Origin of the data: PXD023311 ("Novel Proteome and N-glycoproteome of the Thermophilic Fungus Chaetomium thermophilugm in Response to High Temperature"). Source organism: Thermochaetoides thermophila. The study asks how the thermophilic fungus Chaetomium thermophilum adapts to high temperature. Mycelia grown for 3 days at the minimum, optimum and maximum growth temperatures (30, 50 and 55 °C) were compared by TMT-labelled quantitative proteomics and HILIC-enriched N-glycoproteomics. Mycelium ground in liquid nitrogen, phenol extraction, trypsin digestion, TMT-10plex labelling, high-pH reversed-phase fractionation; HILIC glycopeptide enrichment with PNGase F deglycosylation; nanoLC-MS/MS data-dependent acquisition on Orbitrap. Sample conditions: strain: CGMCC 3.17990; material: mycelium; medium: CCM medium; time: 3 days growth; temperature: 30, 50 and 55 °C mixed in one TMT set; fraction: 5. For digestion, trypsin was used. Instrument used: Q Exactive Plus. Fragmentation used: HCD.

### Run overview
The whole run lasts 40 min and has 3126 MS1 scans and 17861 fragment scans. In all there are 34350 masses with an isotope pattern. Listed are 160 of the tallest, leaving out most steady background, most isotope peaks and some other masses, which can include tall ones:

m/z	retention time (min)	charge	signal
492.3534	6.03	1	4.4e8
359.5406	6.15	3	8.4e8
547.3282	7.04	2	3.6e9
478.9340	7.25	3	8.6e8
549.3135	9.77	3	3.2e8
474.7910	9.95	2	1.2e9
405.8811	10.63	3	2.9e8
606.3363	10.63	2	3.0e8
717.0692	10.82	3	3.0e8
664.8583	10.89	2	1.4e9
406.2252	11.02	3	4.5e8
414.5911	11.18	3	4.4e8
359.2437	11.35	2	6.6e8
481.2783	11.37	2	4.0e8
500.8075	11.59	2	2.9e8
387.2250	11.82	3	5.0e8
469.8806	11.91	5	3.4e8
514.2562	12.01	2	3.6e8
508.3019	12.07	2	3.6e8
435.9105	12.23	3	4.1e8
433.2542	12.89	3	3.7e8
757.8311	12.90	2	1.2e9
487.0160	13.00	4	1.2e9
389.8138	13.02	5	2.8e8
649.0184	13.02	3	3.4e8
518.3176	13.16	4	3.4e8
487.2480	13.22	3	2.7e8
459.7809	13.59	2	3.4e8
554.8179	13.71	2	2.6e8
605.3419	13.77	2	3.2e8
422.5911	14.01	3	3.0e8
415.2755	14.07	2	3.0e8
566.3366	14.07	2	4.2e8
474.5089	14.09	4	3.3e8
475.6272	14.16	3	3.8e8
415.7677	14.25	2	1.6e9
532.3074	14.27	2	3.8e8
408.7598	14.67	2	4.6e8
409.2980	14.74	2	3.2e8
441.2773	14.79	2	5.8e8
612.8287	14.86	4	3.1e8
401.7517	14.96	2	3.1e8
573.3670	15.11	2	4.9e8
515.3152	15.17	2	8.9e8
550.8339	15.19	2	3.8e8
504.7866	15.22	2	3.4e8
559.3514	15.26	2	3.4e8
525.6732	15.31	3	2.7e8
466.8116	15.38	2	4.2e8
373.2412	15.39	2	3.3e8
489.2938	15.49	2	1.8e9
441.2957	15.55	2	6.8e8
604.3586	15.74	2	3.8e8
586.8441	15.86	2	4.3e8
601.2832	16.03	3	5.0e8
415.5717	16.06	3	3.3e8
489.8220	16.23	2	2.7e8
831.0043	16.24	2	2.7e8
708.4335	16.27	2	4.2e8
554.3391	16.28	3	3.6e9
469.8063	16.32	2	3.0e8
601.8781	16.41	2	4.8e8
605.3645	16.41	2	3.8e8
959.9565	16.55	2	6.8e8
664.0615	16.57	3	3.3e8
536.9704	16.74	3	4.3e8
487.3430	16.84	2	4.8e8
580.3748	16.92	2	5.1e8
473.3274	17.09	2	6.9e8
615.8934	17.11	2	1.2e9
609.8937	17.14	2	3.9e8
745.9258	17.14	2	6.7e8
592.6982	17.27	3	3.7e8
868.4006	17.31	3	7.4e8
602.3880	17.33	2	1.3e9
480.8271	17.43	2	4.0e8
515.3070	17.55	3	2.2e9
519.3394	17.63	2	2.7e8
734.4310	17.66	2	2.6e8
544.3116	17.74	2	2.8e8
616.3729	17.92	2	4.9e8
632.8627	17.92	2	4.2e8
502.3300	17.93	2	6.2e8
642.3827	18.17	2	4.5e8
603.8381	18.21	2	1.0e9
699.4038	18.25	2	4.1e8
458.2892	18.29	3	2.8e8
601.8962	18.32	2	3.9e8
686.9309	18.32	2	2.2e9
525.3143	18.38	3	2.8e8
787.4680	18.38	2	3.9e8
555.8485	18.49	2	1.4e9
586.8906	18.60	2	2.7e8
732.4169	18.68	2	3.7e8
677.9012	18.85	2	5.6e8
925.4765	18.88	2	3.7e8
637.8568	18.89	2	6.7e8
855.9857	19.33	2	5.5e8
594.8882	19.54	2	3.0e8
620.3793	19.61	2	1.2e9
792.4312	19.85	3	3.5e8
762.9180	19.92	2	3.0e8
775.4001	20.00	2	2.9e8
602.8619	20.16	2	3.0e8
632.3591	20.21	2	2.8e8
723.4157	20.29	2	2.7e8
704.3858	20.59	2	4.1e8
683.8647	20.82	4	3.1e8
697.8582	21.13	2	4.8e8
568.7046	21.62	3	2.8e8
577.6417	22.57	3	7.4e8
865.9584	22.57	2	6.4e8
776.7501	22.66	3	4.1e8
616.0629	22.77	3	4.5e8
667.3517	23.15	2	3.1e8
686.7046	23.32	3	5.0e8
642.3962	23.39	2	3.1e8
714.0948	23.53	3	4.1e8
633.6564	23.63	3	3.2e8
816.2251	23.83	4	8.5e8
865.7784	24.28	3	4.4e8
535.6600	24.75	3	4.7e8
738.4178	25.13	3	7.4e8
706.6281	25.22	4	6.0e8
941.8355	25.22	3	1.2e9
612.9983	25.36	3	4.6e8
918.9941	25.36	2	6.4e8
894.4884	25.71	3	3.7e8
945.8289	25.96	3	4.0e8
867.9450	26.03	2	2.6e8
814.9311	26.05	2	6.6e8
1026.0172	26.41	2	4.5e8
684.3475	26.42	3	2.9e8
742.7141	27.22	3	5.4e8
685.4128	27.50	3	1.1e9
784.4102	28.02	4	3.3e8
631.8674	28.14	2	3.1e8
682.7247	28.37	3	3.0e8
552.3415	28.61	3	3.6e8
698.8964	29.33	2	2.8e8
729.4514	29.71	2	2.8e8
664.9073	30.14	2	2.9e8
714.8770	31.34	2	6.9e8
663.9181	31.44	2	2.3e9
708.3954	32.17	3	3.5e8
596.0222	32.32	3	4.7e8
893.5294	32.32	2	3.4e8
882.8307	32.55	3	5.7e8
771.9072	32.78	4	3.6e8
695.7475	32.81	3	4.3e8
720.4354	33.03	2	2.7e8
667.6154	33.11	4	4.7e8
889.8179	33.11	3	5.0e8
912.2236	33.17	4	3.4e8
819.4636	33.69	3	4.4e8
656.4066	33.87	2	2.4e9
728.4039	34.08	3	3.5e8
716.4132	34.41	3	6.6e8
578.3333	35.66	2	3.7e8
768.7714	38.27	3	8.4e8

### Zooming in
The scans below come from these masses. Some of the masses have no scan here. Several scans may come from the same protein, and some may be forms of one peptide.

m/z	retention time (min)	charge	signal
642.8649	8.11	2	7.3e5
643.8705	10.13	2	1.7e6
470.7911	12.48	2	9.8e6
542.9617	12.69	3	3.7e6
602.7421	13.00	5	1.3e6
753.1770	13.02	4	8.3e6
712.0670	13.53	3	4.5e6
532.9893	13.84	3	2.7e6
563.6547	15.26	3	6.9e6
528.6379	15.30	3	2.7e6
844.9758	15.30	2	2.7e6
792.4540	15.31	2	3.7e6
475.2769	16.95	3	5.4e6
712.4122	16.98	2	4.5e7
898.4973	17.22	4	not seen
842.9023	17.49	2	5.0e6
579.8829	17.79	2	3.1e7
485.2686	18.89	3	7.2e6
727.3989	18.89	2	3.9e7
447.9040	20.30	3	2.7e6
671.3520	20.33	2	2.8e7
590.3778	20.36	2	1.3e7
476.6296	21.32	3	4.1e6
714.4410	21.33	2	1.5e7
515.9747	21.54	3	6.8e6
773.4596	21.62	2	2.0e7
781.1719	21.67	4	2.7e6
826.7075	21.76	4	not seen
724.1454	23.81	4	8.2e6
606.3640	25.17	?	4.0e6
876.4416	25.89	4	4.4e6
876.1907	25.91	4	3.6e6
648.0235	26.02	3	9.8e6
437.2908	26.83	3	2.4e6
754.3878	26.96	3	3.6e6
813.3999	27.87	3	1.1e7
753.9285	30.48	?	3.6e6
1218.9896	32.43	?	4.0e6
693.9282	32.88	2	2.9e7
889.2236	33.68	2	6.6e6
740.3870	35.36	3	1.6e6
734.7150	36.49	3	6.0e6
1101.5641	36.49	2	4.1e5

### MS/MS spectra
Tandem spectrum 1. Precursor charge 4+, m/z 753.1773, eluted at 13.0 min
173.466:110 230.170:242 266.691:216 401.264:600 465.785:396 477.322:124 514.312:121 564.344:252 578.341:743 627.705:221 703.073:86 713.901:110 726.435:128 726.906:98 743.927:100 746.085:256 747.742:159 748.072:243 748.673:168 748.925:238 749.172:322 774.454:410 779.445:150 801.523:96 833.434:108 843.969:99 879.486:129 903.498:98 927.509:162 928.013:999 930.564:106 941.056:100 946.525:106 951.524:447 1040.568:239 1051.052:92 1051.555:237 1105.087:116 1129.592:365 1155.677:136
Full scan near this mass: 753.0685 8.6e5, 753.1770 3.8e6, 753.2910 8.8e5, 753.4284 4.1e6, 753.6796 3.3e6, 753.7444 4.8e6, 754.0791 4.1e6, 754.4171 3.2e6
Marked peaks: cleaved tag 230.17 | b3^2+ 401.26 | b4^2+ 465.79 | y2 477.32 | b5^2+ 514.31 | b6^2+ 578.34 | b11^3+ 627.71 | b13^3+ 703.07 | PAEAK(+229.16) internal 726.44 | b9^2+ 726.91 | y9^2+ 743.93 | b14^3+ 746.09 | precursor-H2O^4+ 748.67 | precursor-NH3^4+ 748.93 | precursor-NH3^4+ iso1 749.17 | y5 774.45 | y10^2+ 779.45 | b3 801.52 | y11^2+ 843.97 | y12^2+ 879.49 | y6 903.50 | y13^2+ 928.01 | b4 930.56 | b11^2+ 941.06 | y15^2+ 1040.57 | y16^2+ 1105.09 | y8 1129.59 | b6 1155.68
Candidate: (+229.16)-VK(+229.16)DEPQPAEAK(+229.16)PEEPAETK(+229.16)
Estimated confidence: 99%

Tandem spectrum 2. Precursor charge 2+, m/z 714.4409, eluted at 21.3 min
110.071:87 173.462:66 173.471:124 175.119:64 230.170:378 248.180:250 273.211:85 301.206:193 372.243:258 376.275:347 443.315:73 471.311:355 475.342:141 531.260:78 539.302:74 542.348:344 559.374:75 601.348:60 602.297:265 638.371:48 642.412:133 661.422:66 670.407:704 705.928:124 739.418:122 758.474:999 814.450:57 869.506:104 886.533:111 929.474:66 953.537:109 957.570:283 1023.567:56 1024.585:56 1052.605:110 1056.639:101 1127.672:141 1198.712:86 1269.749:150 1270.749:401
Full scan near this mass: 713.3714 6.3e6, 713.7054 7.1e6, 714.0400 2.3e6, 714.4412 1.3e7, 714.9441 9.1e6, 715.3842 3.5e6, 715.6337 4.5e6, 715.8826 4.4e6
Marked peaks: cleaved tag 230.17 | a1 273.21 | b1 301.21 | b2 372.24 | y1 376.28 | a3 443.32 | b3 471.31 | y2 475.34 | b4 542.35 | a5 642.41 | y3 661.42 | b5 670.41 | precursor-NH3^2+ 705.93 | y4 758.47 | y5-NH3 869.51 | y5 886.53 | b7 953.54 | y6 957.57 | b8 1052.61 | y7 1056.64 | y8 1127.67
Candidate: (+229.16)-AAVAQPWVK(+229.16)
Estimated confidence: 99%

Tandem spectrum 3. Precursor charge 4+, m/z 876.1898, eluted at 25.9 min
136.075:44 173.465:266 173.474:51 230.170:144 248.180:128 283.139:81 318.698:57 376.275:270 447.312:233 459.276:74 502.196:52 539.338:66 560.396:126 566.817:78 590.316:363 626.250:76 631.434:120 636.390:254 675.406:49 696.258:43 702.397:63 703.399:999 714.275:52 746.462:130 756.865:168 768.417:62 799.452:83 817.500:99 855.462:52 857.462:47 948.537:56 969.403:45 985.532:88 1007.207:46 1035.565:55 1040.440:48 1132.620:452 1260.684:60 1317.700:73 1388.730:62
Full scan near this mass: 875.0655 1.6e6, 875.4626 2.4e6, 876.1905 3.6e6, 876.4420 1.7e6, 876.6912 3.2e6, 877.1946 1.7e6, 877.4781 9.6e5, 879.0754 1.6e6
Marked peaks: cleaved tag 230.17 | PGQ internal 283.14 | y1 376.28 | y2 447.31 | b3 459.28 | PSMAD internal 502.20 | y3 560.40 | y9^2+ 566.82 | b4 590.32 | PGQNND internal 626.25 | y4 631.43 | a5 675.41 | b5 703.40 | y5 746.46 | y6 817.50 | y7 948.54 | b8 985.53 | y8 1035.57 | y9 1132.62 | y11 1260.68 | y12 1317.70 | y13 1388.73
Candidate: (+229.16)-SAAMIPGQNNDSGAGAAAASAAAGGAPSMADALAK(+229.16)
Estimated confidence: 99%

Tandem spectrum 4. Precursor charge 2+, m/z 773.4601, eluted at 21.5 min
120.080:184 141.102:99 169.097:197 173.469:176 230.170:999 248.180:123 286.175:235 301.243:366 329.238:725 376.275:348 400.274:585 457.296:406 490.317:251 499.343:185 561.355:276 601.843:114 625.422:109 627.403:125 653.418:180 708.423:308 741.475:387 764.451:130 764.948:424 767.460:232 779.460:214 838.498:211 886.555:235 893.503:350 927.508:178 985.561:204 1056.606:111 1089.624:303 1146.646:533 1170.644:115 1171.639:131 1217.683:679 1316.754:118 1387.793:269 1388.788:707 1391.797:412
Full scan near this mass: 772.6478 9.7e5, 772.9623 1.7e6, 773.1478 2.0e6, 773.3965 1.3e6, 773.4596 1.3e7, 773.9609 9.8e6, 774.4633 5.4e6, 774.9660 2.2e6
Marked peaks: imm(F) 120.08 | cleaved tag 230.17 | a1 301.24 | b1 329.24 | y1 376.28 | b2 400.27 | b3 457.30 | y2 490.32 | y3 561.36 | a5 625.42 | b5 653.42 | y4 708.42 | precursor-H2O^2+ 764.45 | precursor-NH3^2+ 764.95 | b6 767.46 | y5 779.46 | b7 838.50 | y6 893.50 | b8 985.56 | b9 1056.61 | y8 1089.62 | y9 1146.65 | b10 1170.64 | b10 iso1 1171.64 | y10 1217.68
Candidate: (+229.16)-VAGPVNAFANK(+229.16)
Estimated confidence: 99%

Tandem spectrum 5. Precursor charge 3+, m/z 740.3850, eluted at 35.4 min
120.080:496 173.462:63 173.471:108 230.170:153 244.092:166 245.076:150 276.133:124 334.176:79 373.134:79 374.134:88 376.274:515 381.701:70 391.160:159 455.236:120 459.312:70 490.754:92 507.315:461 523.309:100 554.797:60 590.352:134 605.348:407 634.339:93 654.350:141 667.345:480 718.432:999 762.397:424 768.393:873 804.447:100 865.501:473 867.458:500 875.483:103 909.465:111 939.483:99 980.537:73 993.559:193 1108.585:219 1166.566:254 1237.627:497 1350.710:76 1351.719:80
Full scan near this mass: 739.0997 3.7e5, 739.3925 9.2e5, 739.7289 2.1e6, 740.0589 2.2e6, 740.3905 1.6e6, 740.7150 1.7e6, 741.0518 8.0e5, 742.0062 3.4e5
Marked peaks: imm(F) 120.08 | cleaved tag 230.17 | FGA internal 276.13 | y1 376.27 | y2 507.32 | y3-CH4SO 590.35 | b4 634.34 | y3 654.35 | b5 762.40 | y5-CH4SO 804.45 | y6-CH4SO 875.48 | b6 909.47 | y6 939.48 | b9 1166.57
Candidate: (+229.16)-EFGAQFAADIADVM(+15.99)MK(+229.16) via the M+1 peak
Estimated confidence: 85%
Other contenders: (+229.16)-EFGAQFAADIADVMM(+15.99)K(+229.16) via the M+1 peak (5%)
Same sequence; the site is what is uncertain.

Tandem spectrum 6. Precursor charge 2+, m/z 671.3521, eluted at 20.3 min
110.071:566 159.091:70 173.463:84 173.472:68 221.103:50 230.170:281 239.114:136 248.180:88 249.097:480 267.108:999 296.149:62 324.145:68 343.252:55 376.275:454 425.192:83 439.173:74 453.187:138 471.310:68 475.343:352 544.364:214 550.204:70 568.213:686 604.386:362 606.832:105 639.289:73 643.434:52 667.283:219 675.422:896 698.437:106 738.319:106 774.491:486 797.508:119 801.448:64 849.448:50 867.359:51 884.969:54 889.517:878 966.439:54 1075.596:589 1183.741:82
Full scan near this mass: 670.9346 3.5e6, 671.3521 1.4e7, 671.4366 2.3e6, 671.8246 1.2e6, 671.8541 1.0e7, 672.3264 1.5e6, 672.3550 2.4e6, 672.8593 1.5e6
Marked peaks: imm(H) 110.07 | imm(W) 159.09 | cleaved tag 230.17 | a2 239.11 | b2-H2O 249.10 | b2 267.11 | HW-CO internal 296.15 | HW internal 324.15 | y1 376.28 | a3 425.19 | HWD internal 439.17 | b3 453.19 | y2 475.34 | b4-H2O 550.20 | b4 568.21 | y3 604.39 | y8^2+ 606.83 | a5 639.29 | b5 667.28 | y4 675.42 | b6 738.32 | y5 774.49 | b7 867.36 | y6 889.52 | y7 1075.60
Candidate: (+42.01)-SHWDVAEVK(+229.16)
Estimated confidence: 99%
Another precursor seems to contribute: (+229.16)-LQVQVPAK(+229.16), 2+, precursor 670.94. Ions: b2 471.31 | y3 544.36 | y4 643.43 | b4 698.44 | b5 797.51

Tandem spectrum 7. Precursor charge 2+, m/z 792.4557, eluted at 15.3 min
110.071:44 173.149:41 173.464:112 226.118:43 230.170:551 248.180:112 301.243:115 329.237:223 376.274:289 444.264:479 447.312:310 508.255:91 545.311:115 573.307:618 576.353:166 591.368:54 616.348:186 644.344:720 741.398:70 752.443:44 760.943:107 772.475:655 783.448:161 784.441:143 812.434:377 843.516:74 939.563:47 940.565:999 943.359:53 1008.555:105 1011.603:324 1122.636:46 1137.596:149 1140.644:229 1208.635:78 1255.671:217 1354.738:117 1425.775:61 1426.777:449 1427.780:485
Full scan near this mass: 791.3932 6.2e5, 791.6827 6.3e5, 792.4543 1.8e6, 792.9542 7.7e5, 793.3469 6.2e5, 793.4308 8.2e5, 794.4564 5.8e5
Marked peaks: cleaved tag 230.17 | a1 301.24 | b1 329.24 | y1 376.27 | b2 444.26 | y2 447.31 | a3 545.31 | b3 573.31 | y3 576.35 | a4 616.35 | b4 644.34 | b5 741.40 | y5 772.48 | precursor-H2O^2+ 783.45 | a6 784.44 | b6 812.43 | y6 843.52 | y7 940.57 | b8 1008.56 | y8 1011.60 | y9-H2O 1122.64 | b9 1137.60 | y9 1140.64 | b10 1208.64 | y10 1255.67
Candidate: (+229.16)-VDEAPAPVEAK(+229.16)
Estimated confidence: 99%

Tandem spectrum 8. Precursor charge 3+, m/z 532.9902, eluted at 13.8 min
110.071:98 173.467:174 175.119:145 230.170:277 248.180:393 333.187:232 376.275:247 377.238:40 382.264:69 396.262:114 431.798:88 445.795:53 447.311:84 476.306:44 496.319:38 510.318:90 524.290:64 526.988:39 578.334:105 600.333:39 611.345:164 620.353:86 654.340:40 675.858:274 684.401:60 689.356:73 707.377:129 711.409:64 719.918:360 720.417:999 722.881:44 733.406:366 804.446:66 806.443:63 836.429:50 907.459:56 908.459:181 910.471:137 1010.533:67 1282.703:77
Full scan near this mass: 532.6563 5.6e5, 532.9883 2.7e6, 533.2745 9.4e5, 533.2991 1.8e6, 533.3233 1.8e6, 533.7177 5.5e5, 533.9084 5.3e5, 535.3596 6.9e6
Marked peaks: cleaved tag 230.17 | y1 376.28 | b3^2+ 396.26 | b4^2+ 445.80 | b5^2+ 510.32 | precursor-H2O^3+ 526.99 | y3 578.33 | b7^2+ 611.35 | y4 707.38 | y5 806.44 | y7 1010.53
Candidate: (+229.16)-K(+229.16)GFVESDK(+229.16)
Estimated confidence: 99%

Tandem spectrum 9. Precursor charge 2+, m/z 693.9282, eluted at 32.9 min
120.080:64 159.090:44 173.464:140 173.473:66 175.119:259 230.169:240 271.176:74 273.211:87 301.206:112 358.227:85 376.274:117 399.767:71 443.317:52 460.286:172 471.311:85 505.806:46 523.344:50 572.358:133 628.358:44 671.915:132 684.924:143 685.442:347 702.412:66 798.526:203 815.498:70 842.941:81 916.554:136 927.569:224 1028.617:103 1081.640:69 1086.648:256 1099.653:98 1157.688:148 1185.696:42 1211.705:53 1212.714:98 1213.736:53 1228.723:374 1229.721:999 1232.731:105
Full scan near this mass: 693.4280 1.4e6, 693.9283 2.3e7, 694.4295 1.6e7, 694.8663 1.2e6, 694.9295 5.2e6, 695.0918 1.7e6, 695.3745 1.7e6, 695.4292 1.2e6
Marked peaks: y1 175.12 | cleaved tag 230.17 | y2-NH3 271.18 | a1 273.21 | b1 301.21 | b2 358.23 | a3 443.32 | y4 460.29 | b3 471.31 | b4 572.36 | precursor-H2O^2+ 684.92 | b5 685.44 | y6 702.41 | b6 798.53 | y7 815.50 | b7 927.57 | b8 1028.62 | b9-H2O 1081.64 | y10 1086.65 | b9 1099.65
Candidate: (+229.16)-AGLTLIETALR
Estimated confidence: 99%

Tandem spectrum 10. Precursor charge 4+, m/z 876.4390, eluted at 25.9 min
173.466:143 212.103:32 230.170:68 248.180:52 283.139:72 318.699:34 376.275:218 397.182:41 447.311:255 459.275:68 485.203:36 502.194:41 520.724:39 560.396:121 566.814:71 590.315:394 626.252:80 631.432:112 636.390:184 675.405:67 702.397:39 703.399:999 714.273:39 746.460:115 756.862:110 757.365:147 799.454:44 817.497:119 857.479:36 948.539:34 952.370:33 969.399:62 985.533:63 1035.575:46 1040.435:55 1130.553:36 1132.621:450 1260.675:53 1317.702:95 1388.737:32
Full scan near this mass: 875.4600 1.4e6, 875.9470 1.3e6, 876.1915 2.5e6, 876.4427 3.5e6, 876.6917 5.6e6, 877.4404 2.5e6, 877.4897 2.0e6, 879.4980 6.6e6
Marked peaks: cleaved tag 230.17 | PGQ internal 283.14 | y1 376.28 | PGQN internal 397.18 | y2 447.31 | b3 459.28 | PSMAD internal 502.19 | y3 560.40 | y9^2+ 566.81 | b4 590.32 | PGQNND internal 626.25 | y4 631.43 | a5 675.41 | b5 703.40 | y5 746.46 | y6 817.50 | b7 857.48 | y7 948.54 | b8 985.53 | y8 1035.58 | y9 1132.62 | y11 1260.68 | y12 1317.70 | y13 1388.74
Candidate: (+229.16)-SAAMIPGQNNDSGAGAAAASAAAGGAPSMADALAK(+229.16) via the M+1 peak
Estimated confidence: 70%
Other contenders: (+229.16)-SAAMIPGQNN(+0.98)DSGAGAAAASAAAGGAPSMADALAK(+229.16) (15%); (+229.16)-SAAMIPGQN(+0.98)NDSGAGAAAASAAAGGAPSMADALAK(+229.16) (10%)
A deamidated peptide is hard to tell from a heavier isotope of the unmodified one.

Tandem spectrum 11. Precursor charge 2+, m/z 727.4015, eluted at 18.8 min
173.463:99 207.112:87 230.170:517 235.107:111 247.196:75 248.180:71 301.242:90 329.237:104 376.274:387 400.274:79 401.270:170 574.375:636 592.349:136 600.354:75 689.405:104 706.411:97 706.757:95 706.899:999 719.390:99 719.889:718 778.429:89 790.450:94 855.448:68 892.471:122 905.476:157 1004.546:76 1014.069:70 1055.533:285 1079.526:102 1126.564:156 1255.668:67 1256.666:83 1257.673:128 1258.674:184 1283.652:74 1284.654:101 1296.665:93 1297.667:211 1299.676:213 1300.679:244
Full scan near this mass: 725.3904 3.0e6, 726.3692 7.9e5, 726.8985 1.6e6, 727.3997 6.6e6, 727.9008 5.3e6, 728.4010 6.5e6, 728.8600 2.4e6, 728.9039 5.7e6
Marked peaks: cleaved tag 230.17 | a1 301.24 | b1 329.24 | y1 376.27 | b2 400.27 | b4 600.35
Candidate: (+229.16)-VAAEFSEDK(+229.16)
Estimated confidence: 90%

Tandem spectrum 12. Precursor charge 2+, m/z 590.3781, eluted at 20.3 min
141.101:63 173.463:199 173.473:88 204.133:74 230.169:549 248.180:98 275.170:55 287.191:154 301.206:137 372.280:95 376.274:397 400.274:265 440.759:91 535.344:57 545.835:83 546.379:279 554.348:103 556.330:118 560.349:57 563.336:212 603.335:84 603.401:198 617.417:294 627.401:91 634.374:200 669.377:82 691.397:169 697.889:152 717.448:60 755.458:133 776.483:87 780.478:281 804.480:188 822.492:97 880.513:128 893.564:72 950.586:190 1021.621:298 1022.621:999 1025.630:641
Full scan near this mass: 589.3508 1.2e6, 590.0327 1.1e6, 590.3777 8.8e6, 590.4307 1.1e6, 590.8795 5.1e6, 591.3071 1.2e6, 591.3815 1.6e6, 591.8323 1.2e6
Marked peaks: cleaved tag 230.17 | b1 287.19 | a2 372.28 | y1 376.27 | b2 400.27 | a3 535.34 | y3 546.38 | b3 563.34 | y4 617.42 | b4 634.37 | b5 691.40 | a6 776.48 | y5 780.48 | b6 804.48 | y6 893.56
Candidate: (+229.16)-GLYAGIK(+229.16)
Estimated confidence: 99%

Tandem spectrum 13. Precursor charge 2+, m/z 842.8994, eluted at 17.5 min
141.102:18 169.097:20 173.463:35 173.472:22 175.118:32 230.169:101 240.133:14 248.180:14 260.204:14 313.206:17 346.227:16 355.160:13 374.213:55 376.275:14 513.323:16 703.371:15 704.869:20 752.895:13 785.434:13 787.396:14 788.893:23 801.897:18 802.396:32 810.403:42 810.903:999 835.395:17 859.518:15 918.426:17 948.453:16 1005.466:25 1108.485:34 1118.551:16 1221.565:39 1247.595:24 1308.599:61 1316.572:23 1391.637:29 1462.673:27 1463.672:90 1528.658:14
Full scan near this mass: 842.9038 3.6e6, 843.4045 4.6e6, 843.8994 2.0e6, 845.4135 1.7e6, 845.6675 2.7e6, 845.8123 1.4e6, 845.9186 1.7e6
Marked peaks: y1 175.12 | cleaved tag 230.17 | y4 374.21 | b3-CH4SO 513.32 | y7 703.37 | b5-CH4SO 787.40 | precursor-CH4SO^2+ 810.90 | y9 948.45 | b7-CH4SO 1005.47 | y10 1108.49 | b8-CH4SO 1118.55 | y11 1221.57 | b9-CH4SO 1247.60 | y12 1308.60
Candidate: (+229.16)-M(+15.99)SIC(+57.02)NMSIEAGAR
Estimated confidence: 90%

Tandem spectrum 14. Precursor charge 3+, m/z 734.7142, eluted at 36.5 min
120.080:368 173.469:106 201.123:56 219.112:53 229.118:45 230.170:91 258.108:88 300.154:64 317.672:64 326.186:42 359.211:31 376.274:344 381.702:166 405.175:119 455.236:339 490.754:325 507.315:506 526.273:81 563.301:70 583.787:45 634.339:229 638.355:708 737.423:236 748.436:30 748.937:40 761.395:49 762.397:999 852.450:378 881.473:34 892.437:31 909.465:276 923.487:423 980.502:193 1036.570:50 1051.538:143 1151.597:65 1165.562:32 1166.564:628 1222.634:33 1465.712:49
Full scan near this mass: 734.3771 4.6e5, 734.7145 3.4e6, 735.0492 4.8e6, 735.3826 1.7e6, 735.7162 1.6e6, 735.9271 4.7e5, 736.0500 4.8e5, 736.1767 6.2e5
Marked peaks: imm(F) 120.08 | DI-CO internal 201.12 | FA internal 219.11 | DI internal 229.12 | cleaved tag 230.17 | AAD internal 258.11 | ADI internal 300.15 | b1 359.21 | y1 376.27 | FAAD internal 405.18 | y2 507.32 | b3 563.30 | b4 634.34 | y3 638.36 | y4 737.42 | b5 762.40 | y5 852.45 | a6 881.47 | b6-NH3 892.44 | b6 909.47 | y6 923.49 | b7 980.50 | y7 1036.57 | b8 1051.54 | y8 1151.60 | b9 1166.56 | y9 1222.63 | b12 1465.71
Candidate: (+229.16)-EFGAQFAADIADVMMK(+229.16)
Estimated confidence: 99%

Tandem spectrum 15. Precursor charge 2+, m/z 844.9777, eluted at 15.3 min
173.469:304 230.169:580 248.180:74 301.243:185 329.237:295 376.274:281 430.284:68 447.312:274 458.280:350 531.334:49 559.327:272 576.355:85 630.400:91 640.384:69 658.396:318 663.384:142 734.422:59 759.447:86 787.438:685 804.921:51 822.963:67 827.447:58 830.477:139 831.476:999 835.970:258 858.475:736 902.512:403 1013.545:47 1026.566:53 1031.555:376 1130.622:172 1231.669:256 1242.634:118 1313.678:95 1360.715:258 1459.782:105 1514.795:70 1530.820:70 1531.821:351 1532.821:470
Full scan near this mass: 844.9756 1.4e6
Marked peaks: cleaved tag 230.17 | a1 301.24 | b1 329.24 | y1 376.27 | a2 430.28 | y2 447.31 | b2 458.28 | a3 531.33 | b3 559.33 | y3 576.36 | a4 630.40 | b4-H2O 640.38 | b4 658.40 | y4 663.38 | y5 734.42 | a5 759.45 | b5 787.44 | a6 830.48 | y6 831.48 | precursor-H2O^2+ 835.97 | b6 858.48 | y7 902.51 | y8-H2O 1013.55 | b8 1026.57 | y8 1031.56 | y9 1130.62 | y10 1231.67 | b10 1242.63 | b11 1313.68 | y11 1360.72
Candidate: (+229.16)-VETVEAPASEAK(+229.16)
Estimated confidence: 99%

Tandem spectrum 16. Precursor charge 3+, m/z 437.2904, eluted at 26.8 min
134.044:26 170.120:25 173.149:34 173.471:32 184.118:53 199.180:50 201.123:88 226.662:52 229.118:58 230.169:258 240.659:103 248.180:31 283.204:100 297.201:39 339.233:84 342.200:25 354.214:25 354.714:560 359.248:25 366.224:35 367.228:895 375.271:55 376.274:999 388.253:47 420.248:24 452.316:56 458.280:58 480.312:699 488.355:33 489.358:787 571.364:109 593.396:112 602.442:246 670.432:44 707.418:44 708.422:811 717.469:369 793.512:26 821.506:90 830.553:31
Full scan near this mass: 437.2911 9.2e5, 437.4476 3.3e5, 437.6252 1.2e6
Marked peaks: b1^2+ 184.12 | LD-CO internal 201.12 | LD internal 229.12 | cleaved tag 230.17 | b2^2+ 240.66 | b3^2+ 297.20 | a1 339.23 | LLD internal 342.20 | b4^2+ 354.71 | y1-NH3 359.25 | b1 367.23 | y1 376.27 | a2 452.32 | b2 480.31 | y2 489.36 | b3 593.40 | y3 602.44 | b4 708.42 | y4 717.47 | a5 793.51 | b5 821.51 | y5 830.55
Candidate: (+229.16)-HLLDLLK(+229.16)
Estimated confidence: 99%

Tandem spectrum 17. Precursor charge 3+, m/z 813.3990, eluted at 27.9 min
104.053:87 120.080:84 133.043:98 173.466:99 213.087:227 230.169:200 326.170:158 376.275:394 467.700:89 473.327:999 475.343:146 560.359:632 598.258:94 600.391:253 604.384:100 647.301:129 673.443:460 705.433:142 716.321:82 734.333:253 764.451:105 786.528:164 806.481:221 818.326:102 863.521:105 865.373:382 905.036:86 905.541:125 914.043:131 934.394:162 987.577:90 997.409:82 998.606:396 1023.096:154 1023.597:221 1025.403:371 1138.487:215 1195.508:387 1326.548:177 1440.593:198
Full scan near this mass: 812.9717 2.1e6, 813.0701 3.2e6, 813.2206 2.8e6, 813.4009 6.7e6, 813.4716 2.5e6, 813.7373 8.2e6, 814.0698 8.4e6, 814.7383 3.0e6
Marked peaks: imm(M) 104.05 | imm(C(cam)) 133.04 | PD internal 213.09 | cleaved tag 230.17 | PDI internal 326.17 | y1 376.28 | y2 473.33 | y3 560.36 | b4 647.30 | y4 673.44 | b5-H2O 716.32 | b5 734.33 | y5 786.53 | b6 865.37 | a7 997.41 | y7 998.61 | b7 1025.40 | b8 1138.49 | b9 1195.51 | b10 1326.55 | b11 1440.59
Candidate: (+229.16)-EAGC(+57.02)SMC(+57.02)LGMNPDILSPK(+229.16)
Estimated confidence: 99%

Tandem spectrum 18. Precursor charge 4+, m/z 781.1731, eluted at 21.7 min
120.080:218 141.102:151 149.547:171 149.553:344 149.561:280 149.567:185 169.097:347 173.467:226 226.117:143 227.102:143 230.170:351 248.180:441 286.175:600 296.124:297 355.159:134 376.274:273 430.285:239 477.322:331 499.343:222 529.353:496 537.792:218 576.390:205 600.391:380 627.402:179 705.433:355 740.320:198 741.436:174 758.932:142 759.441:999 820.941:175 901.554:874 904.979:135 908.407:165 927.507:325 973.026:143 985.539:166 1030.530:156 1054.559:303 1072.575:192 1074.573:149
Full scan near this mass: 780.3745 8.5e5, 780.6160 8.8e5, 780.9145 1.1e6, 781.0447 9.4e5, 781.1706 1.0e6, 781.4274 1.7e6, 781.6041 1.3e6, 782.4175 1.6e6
Marked peaks: cleaved tag 230.17 | PQE internal 355.16 | y1 376.27 | y2 477.32 | y3 576.39 | y4 705.43 | PQEEQQ internal 740.32 | b5-H2O 741.44 | b5 759.44 | y12^2+ 820.94 | y6 901.55 | y14^2+ 904.98 | b7 985.54 | b8-H2O 1054.56 | b8 1072.58
Candidate: (+229.16)-LVESTPESVAAPAPQEEQQPVEVTK(+229.16)
Estimated confidence: 90%

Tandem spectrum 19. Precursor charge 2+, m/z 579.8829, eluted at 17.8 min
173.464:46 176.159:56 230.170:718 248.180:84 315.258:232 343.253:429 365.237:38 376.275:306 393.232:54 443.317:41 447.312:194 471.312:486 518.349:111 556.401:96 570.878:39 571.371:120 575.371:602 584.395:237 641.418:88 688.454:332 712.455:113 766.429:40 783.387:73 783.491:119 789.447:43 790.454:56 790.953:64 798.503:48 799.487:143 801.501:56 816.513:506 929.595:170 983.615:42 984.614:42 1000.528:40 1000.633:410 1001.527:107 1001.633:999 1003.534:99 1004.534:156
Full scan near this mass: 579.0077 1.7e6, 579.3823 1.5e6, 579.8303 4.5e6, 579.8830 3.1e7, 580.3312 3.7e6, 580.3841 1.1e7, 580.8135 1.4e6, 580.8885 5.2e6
Marked peaks: cleaved tag 230.17 | a1 315.26 | b1 343.25 | y1 376.28 | a2 443.32 | y2 447.31 | b2 471.31 | y3 518.35 | a3 556.40 | precursor-H2O^2+ 570.88 | precursor-NH3^2+ 571.37 | y4 575.37 | b3 584.40 | b4 641.42 | y5 688.45 | b5 712.46 | b6 783.49 | y6-NH3 799.49 | y6 816.51
Candidate: (+229.16)-IQIGAAK(+229.16)
Estimated confidence: 99%

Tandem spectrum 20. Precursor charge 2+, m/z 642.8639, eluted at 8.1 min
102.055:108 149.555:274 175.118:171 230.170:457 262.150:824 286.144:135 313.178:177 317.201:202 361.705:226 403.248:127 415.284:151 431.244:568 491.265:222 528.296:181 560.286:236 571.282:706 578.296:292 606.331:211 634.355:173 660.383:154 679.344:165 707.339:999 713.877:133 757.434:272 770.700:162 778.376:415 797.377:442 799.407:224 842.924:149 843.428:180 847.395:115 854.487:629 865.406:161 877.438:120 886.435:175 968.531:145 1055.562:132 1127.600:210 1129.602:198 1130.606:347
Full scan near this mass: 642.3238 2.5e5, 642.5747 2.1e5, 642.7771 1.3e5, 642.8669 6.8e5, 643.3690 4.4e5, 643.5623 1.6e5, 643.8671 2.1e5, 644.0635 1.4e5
Marked peaks: y1 175.12 | cleaved tag 230.17 | b1 317.20 | a2 403.25 | b2 431.24 | b3 528.30 | precursor-NH3^2+ 634.36 | y6 660.38 | y7 757.43 | y8 854.49 | y9 968.53
Candidate: (+229.16)-SNPPPPPPPR
Estimated confidence: 99%

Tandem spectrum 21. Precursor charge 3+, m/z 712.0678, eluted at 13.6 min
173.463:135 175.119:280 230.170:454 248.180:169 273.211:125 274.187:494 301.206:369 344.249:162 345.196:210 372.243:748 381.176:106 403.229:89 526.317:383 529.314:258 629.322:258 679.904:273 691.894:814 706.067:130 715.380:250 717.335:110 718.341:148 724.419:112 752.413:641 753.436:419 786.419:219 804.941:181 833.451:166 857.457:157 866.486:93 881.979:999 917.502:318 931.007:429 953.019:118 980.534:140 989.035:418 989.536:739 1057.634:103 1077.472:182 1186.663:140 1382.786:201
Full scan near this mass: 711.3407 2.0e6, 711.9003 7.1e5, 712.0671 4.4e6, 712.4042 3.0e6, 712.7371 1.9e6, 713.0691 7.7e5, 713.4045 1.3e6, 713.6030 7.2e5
Marked peaks: y1 175.12 | cleaved tag 230.17 | a1 273.21 | y2 274.19 | b1 301.21 | a2 344.25 | b2 372.24 | PGPE internal 381.18 | y3 403.23 | b4 526.32 | y7^2+ 529.31 | y5 629.32 | y10^2+ 691.89 | precursor-H2O^3+ 706.07 | a6 724.42 | b6 752.41 | b11^2+ 753.44 | y12^2+ 804.94 | y13^2+ 833.45 | b13^2+ 866.49 | y14^2+ 881.98 | y15^2+ 917.50 | b14^2+ 931.01 | b15^2+ 980.53 | y8 1186.66 | y10 1382.79
Candidate: (+229.16)-AAPGPEPVEAK(+229.16)PEEVR
Estimated confidence: 99%

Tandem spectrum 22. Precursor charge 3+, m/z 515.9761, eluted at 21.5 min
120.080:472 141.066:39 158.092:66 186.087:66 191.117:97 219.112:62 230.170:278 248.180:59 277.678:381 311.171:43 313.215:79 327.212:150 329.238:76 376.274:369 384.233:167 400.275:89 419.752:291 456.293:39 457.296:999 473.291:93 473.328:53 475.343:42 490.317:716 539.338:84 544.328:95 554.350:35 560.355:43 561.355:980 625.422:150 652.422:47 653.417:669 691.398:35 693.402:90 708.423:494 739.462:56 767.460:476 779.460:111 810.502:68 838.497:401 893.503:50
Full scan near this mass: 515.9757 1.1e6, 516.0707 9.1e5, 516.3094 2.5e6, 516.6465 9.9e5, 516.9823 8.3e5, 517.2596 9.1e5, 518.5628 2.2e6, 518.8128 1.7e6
The same neutral mass as scan 4, in a different charge state and at about the same time. Shared peaks include scan 4's b6, b7, y1, y2, y3, y4, y5 and y6.
Marked peaks: imm(F) 120.08 | NA-CO internal 158.09 | NA internal 186.09 | AF-CO internal 191.12 | AF internal 219.11 | cleaved tag 230.17 | PVN internal 311.17 | b1 329.24 | y1 376.27 | b2 400.28 | b3 457.30 | y2-NH3 473.29 | y2 490.32 | y3-NH3 544.33 | b4 554.35 | y3 561.36 | a5 625.42 | b5 653.42 | y4-NH3 691.40 | y4 708.42 | a6 739.46 | b6 767.46 | y5 779.46 | a7 810.50 | b7 838.50 | y6 893.50
Candidate: (+229.16)-VAGPVNAFANK(+229.16)
Estimated confidence: 99%

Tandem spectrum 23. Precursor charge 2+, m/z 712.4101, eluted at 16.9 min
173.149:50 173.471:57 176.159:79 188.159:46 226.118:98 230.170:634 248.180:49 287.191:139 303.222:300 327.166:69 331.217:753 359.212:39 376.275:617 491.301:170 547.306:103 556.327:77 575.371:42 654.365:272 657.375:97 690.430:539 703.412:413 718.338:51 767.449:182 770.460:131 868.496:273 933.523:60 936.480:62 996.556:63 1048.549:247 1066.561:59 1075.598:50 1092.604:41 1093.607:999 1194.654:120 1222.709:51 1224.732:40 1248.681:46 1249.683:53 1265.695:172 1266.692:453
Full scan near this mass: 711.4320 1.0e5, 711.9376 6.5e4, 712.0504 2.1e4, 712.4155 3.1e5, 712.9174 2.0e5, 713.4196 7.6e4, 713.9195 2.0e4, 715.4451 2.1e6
Marked peaks: PQ internal 226.12 | cleaved tag 230.17 | a1 303.22 | PQT internal 327.17 | b1 331.22 | y1 376.28 | y2 491.30 | y7^2+ 547.31 | b3 556.33 | y3 654.37 | b4 657.38 | precursor-H2O^2+ 703.41 | PQTLYD internal 718.34 | y4 767.45 | b5 770.46 | y5 868.50 | b6 933.52 | y6 996.56 | b7 1048.55 | y7-H2O 1075.60 | y7 1093.61
Candidate: (+229.16)-TPQTLYDK(+229.16)
Estimated confidence: 99%

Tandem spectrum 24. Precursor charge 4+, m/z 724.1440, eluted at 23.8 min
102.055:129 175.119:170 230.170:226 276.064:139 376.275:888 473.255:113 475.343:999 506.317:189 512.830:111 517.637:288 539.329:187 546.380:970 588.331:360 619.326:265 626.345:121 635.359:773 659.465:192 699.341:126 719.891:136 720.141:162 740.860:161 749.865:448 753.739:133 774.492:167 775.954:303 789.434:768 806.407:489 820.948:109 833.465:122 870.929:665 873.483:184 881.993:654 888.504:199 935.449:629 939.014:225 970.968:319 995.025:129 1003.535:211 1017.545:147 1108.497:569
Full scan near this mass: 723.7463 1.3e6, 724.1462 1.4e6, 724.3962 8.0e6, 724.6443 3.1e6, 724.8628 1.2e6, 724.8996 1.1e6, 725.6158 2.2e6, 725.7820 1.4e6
Marked peaks: imm(E) 102.06 | y1 175.12 | cleaved tag 230.17 | b2 506.32 | y10^3+ 517.64 | y12^3+ 588.33 | y13^3+ 626.35 | b3 635.36 | precursor-NH3^4+ 719.89 | precursor-NH3^4+ iso1 720.14 | y17^3+ 753.74 | y10^2+ 775.95 | b5 789.43 | y11^2+ 833.47 | y12-NH3^2+ 873.48 | y12^2+ 881.99 | b6 888.50 | y13^2+ 939.01 | y14-NH3^2+ 995.03 | y14^2+ 1003.54 | b7 1017.55
Candidate: (+229.16)-YLEPGVENPDFVLNK(+229.16)EPYRR
Estimated confidence: 99%

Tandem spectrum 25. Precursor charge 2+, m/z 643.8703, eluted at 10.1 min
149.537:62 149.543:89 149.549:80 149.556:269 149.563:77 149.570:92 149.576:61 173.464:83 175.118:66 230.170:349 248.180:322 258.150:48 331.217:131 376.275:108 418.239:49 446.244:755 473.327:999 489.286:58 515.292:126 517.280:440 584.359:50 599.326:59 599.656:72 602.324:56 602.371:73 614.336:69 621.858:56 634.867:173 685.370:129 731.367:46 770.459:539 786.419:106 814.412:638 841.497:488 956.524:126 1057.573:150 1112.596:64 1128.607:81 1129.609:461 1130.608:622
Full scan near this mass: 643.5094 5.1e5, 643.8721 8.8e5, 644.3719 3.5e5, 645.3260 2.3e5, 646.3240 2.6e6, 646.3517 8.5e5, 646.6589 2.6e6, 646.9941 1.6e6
Marked peaks: cleaved tag 230.17 | b1 331.22 | y1 376.28 | b2 446.24 | y2 473.33 | a3 489.29 | b3 517.28 | y3-H2O 584.36 | y3 602.37 | b4 614.34 | precursor-H2O^2+ 634.87 | b5 685.37 | y5 770.46 | a6 786.42 | b6 814.41 | y6 841.50 | y7 956.52
Candidate: (+229.16)-TDAPAEPK(+229.16)
Estimated confidence: 99%

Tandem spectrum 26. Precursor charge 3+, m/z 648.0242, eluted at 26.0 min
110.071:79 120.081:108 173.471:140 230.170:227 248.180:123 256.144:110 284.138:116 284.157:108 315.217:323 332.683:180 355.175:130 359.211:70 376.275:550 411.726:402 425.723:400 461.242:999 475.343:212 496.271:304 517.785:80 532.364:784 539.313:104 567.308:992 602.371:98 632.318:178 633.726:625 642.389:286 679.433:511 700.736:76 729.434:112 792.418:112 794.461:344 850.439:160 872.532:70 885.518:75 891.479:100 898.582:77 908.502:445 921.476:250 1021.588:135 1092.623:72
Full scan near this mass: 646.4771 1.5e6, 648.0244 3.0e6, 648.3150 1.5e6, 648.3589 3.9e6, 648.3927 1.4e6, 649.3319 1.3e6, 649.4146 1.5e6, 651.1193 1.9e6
Marked peaks: imm(H) 110.07 | imm(F) 120.08 | cleaved tag 230.17 | PW-CO internal 256.14 | PW internal 284.14 | b3^2+ 284.16 | b4^2+ 332.68 | APW internal 355.18 | b1 359.21 | y1 376.28 | b5^2+ 425.72 | b6^2+ 461.24 | y2 475.34 | b2 496.27 | b7^2+ 517.79 | y3 532.36 | a3 539.31 | b3 567.31 | b9^2+ 632.32 | y4 679.43 | y5 794.46 | b5 850.44 | y6-NH3 891.48 | y6 908.50 | b6 921.48 | y7 1021.59 | y8 1092.62
Candidate: (+229.16)-EHAPWALNDFGVK(+229.16)
Estimated confidence: 99%

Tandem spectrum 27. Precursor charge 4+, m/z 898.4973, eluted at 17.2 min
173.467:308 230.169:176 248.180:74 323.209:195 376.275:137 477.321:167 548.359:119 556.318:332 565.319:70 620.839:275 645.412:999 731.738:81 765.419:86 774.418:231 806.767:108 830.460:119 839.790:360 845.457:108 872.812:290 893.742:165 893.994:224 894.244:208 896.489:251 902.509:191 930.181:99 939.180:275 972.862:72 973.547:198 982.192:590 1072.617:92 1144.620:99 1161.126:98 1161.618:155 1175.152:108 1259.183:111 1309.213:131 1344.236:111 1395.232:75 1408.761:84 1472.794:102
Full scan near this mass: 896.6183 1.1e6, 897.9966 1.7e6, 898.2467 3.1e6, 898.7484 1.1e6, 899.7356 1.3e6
Marked peaks: cleaved tag 230.17 | y4^2+ 323.21 | y1 376.28 | y2 477.32 | y3 548.36 | b8^2+ 556.32 | b9^2+ 620.84 | y4 645.41 | b17^3+ 774.42 | b18^3+ 806.77 | b19^3+ 839.79 | b20^3+ 872.81 | precursor-NH3^4+ 893.74 | precursor-NH3^4+ iso1 893.99 | precursor-NH3^4+ iso2 894.24 | b21^3+ 896.49 | y6 902.51 | b22^3+ 939.18 | y7 973.55 | b23^3+ 982.19 | y8 1072.62 | b17^2+ 1161.13 | b17^2+ iso1 1161.62 | y18^2+ 1175.15 | b19^2+ 1259.18 | b21^2+ 1344.24 | b11 1408.76 | b23^2+ 1472.79
Candidate: (+229.16)-TLEPVRADEPAPAK(+229.16)EEEPVVAQEPATK(+229.16) via the M+2 peak
Estimated confidence: 99%

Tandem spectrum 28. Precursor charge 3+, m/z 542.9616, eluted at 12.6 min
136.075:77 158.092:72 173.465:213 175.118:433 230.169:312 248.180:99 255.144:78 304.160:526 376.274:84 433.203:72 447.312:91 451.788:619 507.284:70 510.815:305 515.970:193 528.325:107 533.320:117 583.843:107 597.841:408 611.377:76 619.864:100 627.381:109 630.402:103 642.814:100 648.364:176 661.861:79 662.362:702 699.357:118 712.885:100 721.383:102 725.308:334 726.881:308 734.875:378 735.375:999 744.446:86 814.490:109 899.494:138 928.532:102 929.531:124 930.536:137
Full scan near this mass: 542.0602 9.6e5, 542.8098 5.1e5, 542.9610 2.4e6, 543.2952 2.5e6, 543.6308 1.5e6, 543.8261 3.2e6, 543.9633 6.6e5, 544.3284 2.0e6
Marked peaks: imm(Y) 136.08 | y1-NH3 158.09 | y1 175.12 | cleaved tag 230.17 | y2 304.16 | y3 433.20 | b4^2+ 451.79 | b5^2+ 533.32 | b6^2+ 597.84 | y8^2+ 642.81 | b7^2+ 662.36 | y5 725.31 | b8^2+ 726.88
Candidate: (+229.16)-LK(+229.16)SDYEEER
Estimated confidence: 99%

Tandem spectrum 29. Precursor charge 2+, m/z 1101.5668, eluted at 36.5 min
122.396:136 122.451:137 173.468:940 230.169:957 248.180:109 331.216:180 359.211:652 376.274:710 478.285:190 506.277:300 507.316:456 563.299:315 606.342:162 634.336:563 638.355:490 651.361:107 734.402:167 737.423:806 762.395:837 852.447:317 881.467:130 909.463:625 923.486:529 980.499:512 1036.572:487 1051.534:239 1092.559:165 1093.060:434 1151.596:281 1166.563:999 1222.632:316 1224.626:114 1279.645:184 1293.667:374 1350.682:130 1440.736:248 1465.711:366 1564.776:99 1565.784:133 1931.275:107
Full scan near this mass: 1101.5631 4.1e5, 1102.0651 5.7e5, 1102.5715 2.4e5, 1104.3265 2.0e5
Same neutral mass as scan 14, at another charge and at about the same time. Recurring here: that scan's y2, y3, y4, y5, y6, y7, y8 and y9.
Marked peaks: cleaved tag 230.17 | a1 331.22 | b1 359.21 | y1 376.27 | a2 478.29 | b2 506.28 | y2 507.32 | b3 563.30 | a4 606.34 | b4 634.34 | y3 638.36 | a5 734.40 | y4 737.42 | b5 762.40 | y5 852.45 | a6 881.47 | b6 909.46 | y6 923.49 | b7 980.50 | y7 1036.57 | b8 1051.53 | precursor-H2O^2+ 1092.56 | precursor-NH3^2+ 1093.06 | y8 1151.60 | b9 1166.56 | y9 1222.63 | b10 1279.65 | y10 1293.67 | b11 1350.68 | y11 1440.74 | b12 1465.71 | b13 1564.78 | b13 iso1 1565.78
Candidate: (+229.16)-EFGAQFAADIADVMMK(+229.16)
Estimated confidence: 99%

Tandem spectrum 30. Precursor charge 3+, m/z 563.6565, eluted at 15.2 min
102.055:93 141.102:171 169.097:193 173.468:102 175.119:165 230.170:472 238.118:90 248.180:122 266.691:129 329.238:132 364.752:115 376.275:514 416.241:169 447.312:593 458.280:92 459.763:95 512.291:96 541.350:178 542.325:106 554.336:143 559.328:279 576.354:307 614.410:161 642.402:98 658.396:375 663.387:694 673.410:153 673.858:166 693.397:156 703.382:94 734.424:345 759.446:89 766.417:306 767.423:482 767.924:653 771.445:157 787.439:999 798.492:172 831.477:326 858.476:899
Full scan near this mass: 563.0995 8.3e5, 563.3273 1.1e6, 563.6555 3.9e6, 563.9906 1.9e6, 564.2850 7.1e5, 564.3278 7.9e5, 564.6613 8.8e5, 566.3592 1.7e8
The same neutral mass as scan 15, in a different charge state and at about the same time. Recurring here: that scan's b5, b6, y1, y2, y3, y4, y5 and y6.
Marked peaks: imm(E) 102.06 | AP-CO internal 141.10 | AP internal 169.10 | cleaved tag 230.17 | b1 329.24 | y1 376.28 | y6^2+ 416.24 | y2 447.31 | b2 458.28 | b3 559.33 | y3 576.35 | b4 658.40 | y4 663.39 | y5 734.42 | a5 759.45 | b5 787.44 | y6 831.48 | b6 858.48
Candidate: (+229.16)-VETVEAPASEAK(+229.16)
Estimated confidence: 90%

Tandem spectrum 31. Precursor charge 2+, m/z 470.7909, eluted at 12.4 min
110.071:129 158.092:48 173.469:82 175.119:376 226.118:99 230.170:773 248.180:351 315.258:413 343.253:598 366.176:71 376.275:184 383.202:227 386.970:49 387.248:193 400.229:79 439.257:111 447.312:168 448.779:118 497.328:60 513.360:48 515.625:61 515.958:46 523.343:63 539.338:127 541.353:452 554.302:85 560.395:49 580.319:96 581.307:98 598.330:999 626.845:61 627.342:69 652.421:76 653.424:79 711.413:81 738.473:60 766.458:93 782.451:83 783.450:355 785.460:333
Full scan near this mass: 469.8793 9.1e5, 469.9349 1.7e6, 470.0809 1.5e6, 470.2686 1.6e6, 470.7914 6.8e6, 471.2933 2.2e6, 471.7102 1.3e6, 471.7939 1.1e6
Marked peaks: none made
Candidate: no peptide assigned

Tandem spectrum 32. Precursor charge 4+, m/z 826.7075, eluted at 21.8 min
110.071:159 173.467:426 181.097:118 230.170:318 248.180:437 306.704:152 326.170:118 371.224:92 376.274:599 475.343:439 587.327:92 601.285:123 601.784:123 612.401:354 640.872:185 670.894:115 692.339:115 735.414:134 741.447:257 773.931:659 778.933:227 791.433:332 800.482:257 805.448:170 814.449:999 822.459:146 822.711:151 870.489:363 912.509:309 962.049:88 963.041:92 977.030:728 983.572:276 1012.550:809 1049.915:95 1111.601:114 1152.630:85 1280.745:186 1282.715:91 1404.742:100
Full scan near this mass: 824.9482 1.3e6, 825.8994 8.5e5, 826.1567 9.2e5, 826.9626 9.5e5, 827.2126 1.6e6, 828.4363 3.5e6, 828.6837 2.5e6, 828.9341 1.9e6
Marked peaks: imm(H) 110.07 | cleaved tag 230.17 | y3^2+ 306.70 | EPV internal 326.17 | y4^2+ 371.22 | y1 376.27 | y2 475.34 | b3 587.33 | y3 612.40 | y9^2+ 640.87 | b8^2+ 670.89 | b9^2+ 735.41 | y4 741.45 | b10^2+ 778.93 | b11-H2O^2+ 805.45 | b11^2+ 814.45 | precursor-NH3^4+ 822.46 | precursor-NH3^4+ iso1 822.71 | y5 870.49 | b13^2+ 912.51 | b14^2+ 977.03 | y6 983.57 | b15^2+ 1012.55 | b17^2+ 1111.60 | b18-NH3^2+ 1152.63 | y9 1280.75
Candidate: (+229.16)-VEEPVK(+229.16)AEESAPVEAPTVIEEHVK(+229.16)
Estimated confidence: 99%

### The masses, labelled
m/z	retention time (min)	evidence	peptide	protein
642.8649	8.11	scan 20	(+229.16)-SNPPPPPPPR	Putative wiskott-aldrich syndrome protein (G0S173)
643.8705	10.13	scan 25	(+229.16)-TDAPAEPK(+229.16)	Uncharacterized protein (G0SDS5)
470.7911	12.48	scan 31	unassigned	-
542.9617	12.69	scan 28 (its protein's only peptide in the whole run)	(+229.16)-LK(+229.16)SDYEEER	C3H1-type domain-containing protein (G0S2Y3) (rests on one peptide)
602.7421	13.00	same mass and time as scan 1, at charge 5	(+229.16)-VK(+229.16)DEPQPAEAK(+229.16)PEEPAETK(+229.16)	Uncharacterized protein (G0SDS5)
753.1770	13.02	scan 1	(+229.16)-VK(+229.16)DEPQPAEAK(+229.16)PEEPAETK(+229.16)	Uncharacterized protein (G0SDS5)
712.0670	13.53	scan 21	(+229.16)-AAPGPEPVEAK(+229.16)PEEVR	Uncharacterized protein (G0SDS5)
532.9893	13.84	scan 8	(+229.16)-K(+229.16)GFVESDK(+229.16)	Gylcosyl hydrolase 115 C-terminal domain-containing protein (G0S2R7)
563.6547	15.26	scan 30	(+229.16)-VETVEAPASEAK(+229.16)	Uncharacterized protein (G0SDS5)
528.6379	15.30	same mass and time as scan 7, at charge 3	(+229.16)-VDEAPAPVEAK(+229.16)	Uncharacterized protein (G0SDS5)
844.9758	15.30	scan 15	(+229.16)-VETVEAPASEAK(+229.16)	Uncharacterized protein (G0SDS5)
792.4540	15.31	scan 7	(+229.16)-VDEAPAPVEAK(+229.16)	Uncharacterized protein (G0SDS5)
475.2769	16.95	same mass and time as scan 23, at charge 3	(+229.16)-TPQTLYDK(+229.16)	3-isopropylmalate dehydratase (G0S3Q4)
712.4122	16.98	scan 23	(+229.16)-TPQTLYDK(+229.16)	3-isopropylmalate dehydratase (G0S3Q4)
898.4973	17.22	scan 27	(+229.16)-TLEPVRADEPAPAK(+229.16)EEEPVVAQEPATK(+229.16) via the M+2 peak	Uncharacterized protein (G0SDS5)
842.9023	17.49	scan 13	(+229.16)-M(+15.99)SIC(+57.02)NMSIEAGAR	3-isopropylmalate dehydratase (G0S3Q4)
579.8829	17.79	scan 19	(+229.16)-IQIGAAK(+229.16)	Gylcosyl hydrolase 115 C-terminal domain-containing protein (G0S2R7)
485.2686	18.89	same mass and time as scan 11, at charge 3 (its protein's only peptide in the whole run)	(+229.16)-VAAEFSEDK(+229.16)	Peptidyl-prolyl cis-trans isomerase (G0SHH8) (rests on one peptide)
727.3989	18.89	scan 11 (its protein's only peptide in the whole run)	(+229.16)-VAAEFSEDK(+229.16)	Peptidyl-prolyl cis-trans isomerase (G0SHH8) (rests on one peptide)
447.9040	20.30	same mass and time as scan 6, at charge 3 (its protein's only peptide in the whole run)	(+42.01)-SHWDVAEVK(+229.16)	Multiprotein-bridging factor 1 (G0SDD5) (rests on one peptide)
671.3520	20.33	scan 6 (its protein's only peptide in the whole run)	(+42.01)-SHWDVAEVK(+229.16)	Multiprotein-bridging factor 1 (G0SDD5) (rests on one peptide)
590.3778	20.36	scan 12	(+229.16)-GLYAGIK(+229.16)	Ysc84 actin-binding domain-containing protein (G0S3A4)
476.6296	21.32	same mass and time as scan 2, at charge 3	(+229.16)-AAVAQPWVK(+229.16)	Gylcosyl hydrolase 115 C-terminal domain-containing protein (G0S2R7)
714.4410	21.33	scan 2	(+229.16)-AAVAQPWVK(+229.16)	Gylcosyl hydrolase 115 C-terminal domain-containing protein (G0S2R7)
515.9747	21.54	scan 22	(+229.16)-VAGPVNAFANK(+229.16)	Ysc84 actin-binding domain-containing protein (G0S3A4)
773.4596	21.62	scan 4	(+229.16)-VAGPVNAFANK(+229.16)	Ysc84 actin-binding domain-containing protein (G0S3A4)
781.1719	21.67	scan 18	(+229.16)-LVESTPESVAAPAPQEEQQPVEVTK(+229.16)	Uncharacterized protein (G0SDS5)
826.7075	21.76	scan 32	(+229.16)-VEEPVK(+229.16)AEESAPVEAPTVIEEHVK(+229.16)	Uncharacterized protein (G0SDS5)
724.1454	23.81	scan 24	(+229.16)-YLEPGVENPDFVLNK(+229.16)EPYRR	3-isopropylmalate dehydratase (G0S3Q4)
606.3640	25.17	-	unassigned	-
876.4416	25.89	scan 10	(+229.16)-SAAMIPGQNNDSGAGAAAASAAAGGAPSMADALAK(+229.16) via the M+1 peak (uncertain)	Putative wiskott-aldrich syndrome protein (G0S173)
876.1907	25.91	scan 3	(+229.16)-SAAMIPGQNNDSGAGAAAASAAAGGAPSMADALAK(+229.16)	Putative wiskott-aldrich syndrome protein (G0S173)
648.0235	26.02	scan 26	(+229.16)-EHAPWALNDFGVK(+229.16)	3-isopropylmalate dehydratase (G0S3Q4)
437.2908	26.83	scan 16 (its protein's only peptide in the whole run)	(+229.16)-HLLDLLK(+229.16)	Importin N-terminal domain-containing protein (G0SFF4) (rests on one peptide)
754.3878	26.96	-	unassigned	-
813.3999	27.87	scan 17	(+229.16)-EAGC(+57.02)SMC(+57.02)LGMNPDILSPK(+229.16)	3-isopropylmalate dehydratase (G0S3Q4)
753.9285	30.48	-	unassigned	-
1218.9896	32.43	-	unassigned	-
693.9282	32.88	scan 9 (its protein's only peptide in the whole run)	(+229.16)-AGLTLIETALR	NADP-dependent oxidoreductase domain-containing protein (G0SAF3) (rests on one peptide)
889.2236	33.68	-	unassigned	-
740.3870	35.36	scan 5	(+229.16)-EFGAQFAADIADVM(+15.99)MK(+229.16) via the M+1 peak (site uncertain)	Gylcosyl hydrolase 115 C-terminal domain-containing protein (G0S2R7)
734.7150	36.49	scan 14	(+229.16)-EFGAQFAADIADVMMK(+229.16)	Gylcosyl hydrolase 115 C-terminal domain-containing protein (G0S2R7)
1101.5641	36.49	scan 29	(+229.16)-EFGAQFAADIADVMMK(+229.16)	Gylcosyl hydrolase 115 C-terminal domain-containing protein (G0S2R7)

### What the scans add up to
- Scans 1, 7, 15, 18, 21, 25, 27, 30 and 32: 8 peptides of Uncharacterized protein (CTHT_0052820, G0SDS5, Chaetomium thermophilum). These scans cover residues 1315-1339, 1918-1925, 3421-3436, 3997-4008, 4420-4438, 4587-4597, 4974-5000 and 5328-5351 of its 6883 residues.
- Scans 2, 5, 8, 14, 19 and 29: 4 peptides of Gylcosyl hydrolase 115 C-terminal domain-containing protein (CTHT_0018210, G0S2R7, Chaetomium thermophilum). These scans cover residues 541-556, 628-634, 769-777 and 848-855 of its 1073 residues.
- Scans 3, 10 and 20: 2 peptides of Putative wiskott-aldrich syndrome protein (CTHT_0012580, G0S173, Chaetomium thermophilum). These scans cover residues 384-393 and 512-546 of its 568 residues.
- Scans 4, 12 and 22: 2 peptides of Ysc84 actin-binding domain-containing protein (CTHT_0020290, G0S3A4, Chaetomium thermophilum). These scans cover residues 118-128 and 348-354 of its 540 residues.
- Scans 13, 17, 23, 24 and 26: 5 peptides of 3-isopropylmalate dehydratase (CTHT_0030240, G0S3Q4, Chaetomium thermophilum). These scans cover residues 7-14, 229-241, 418-435, 592-611 and 629-641 of its 783 residues.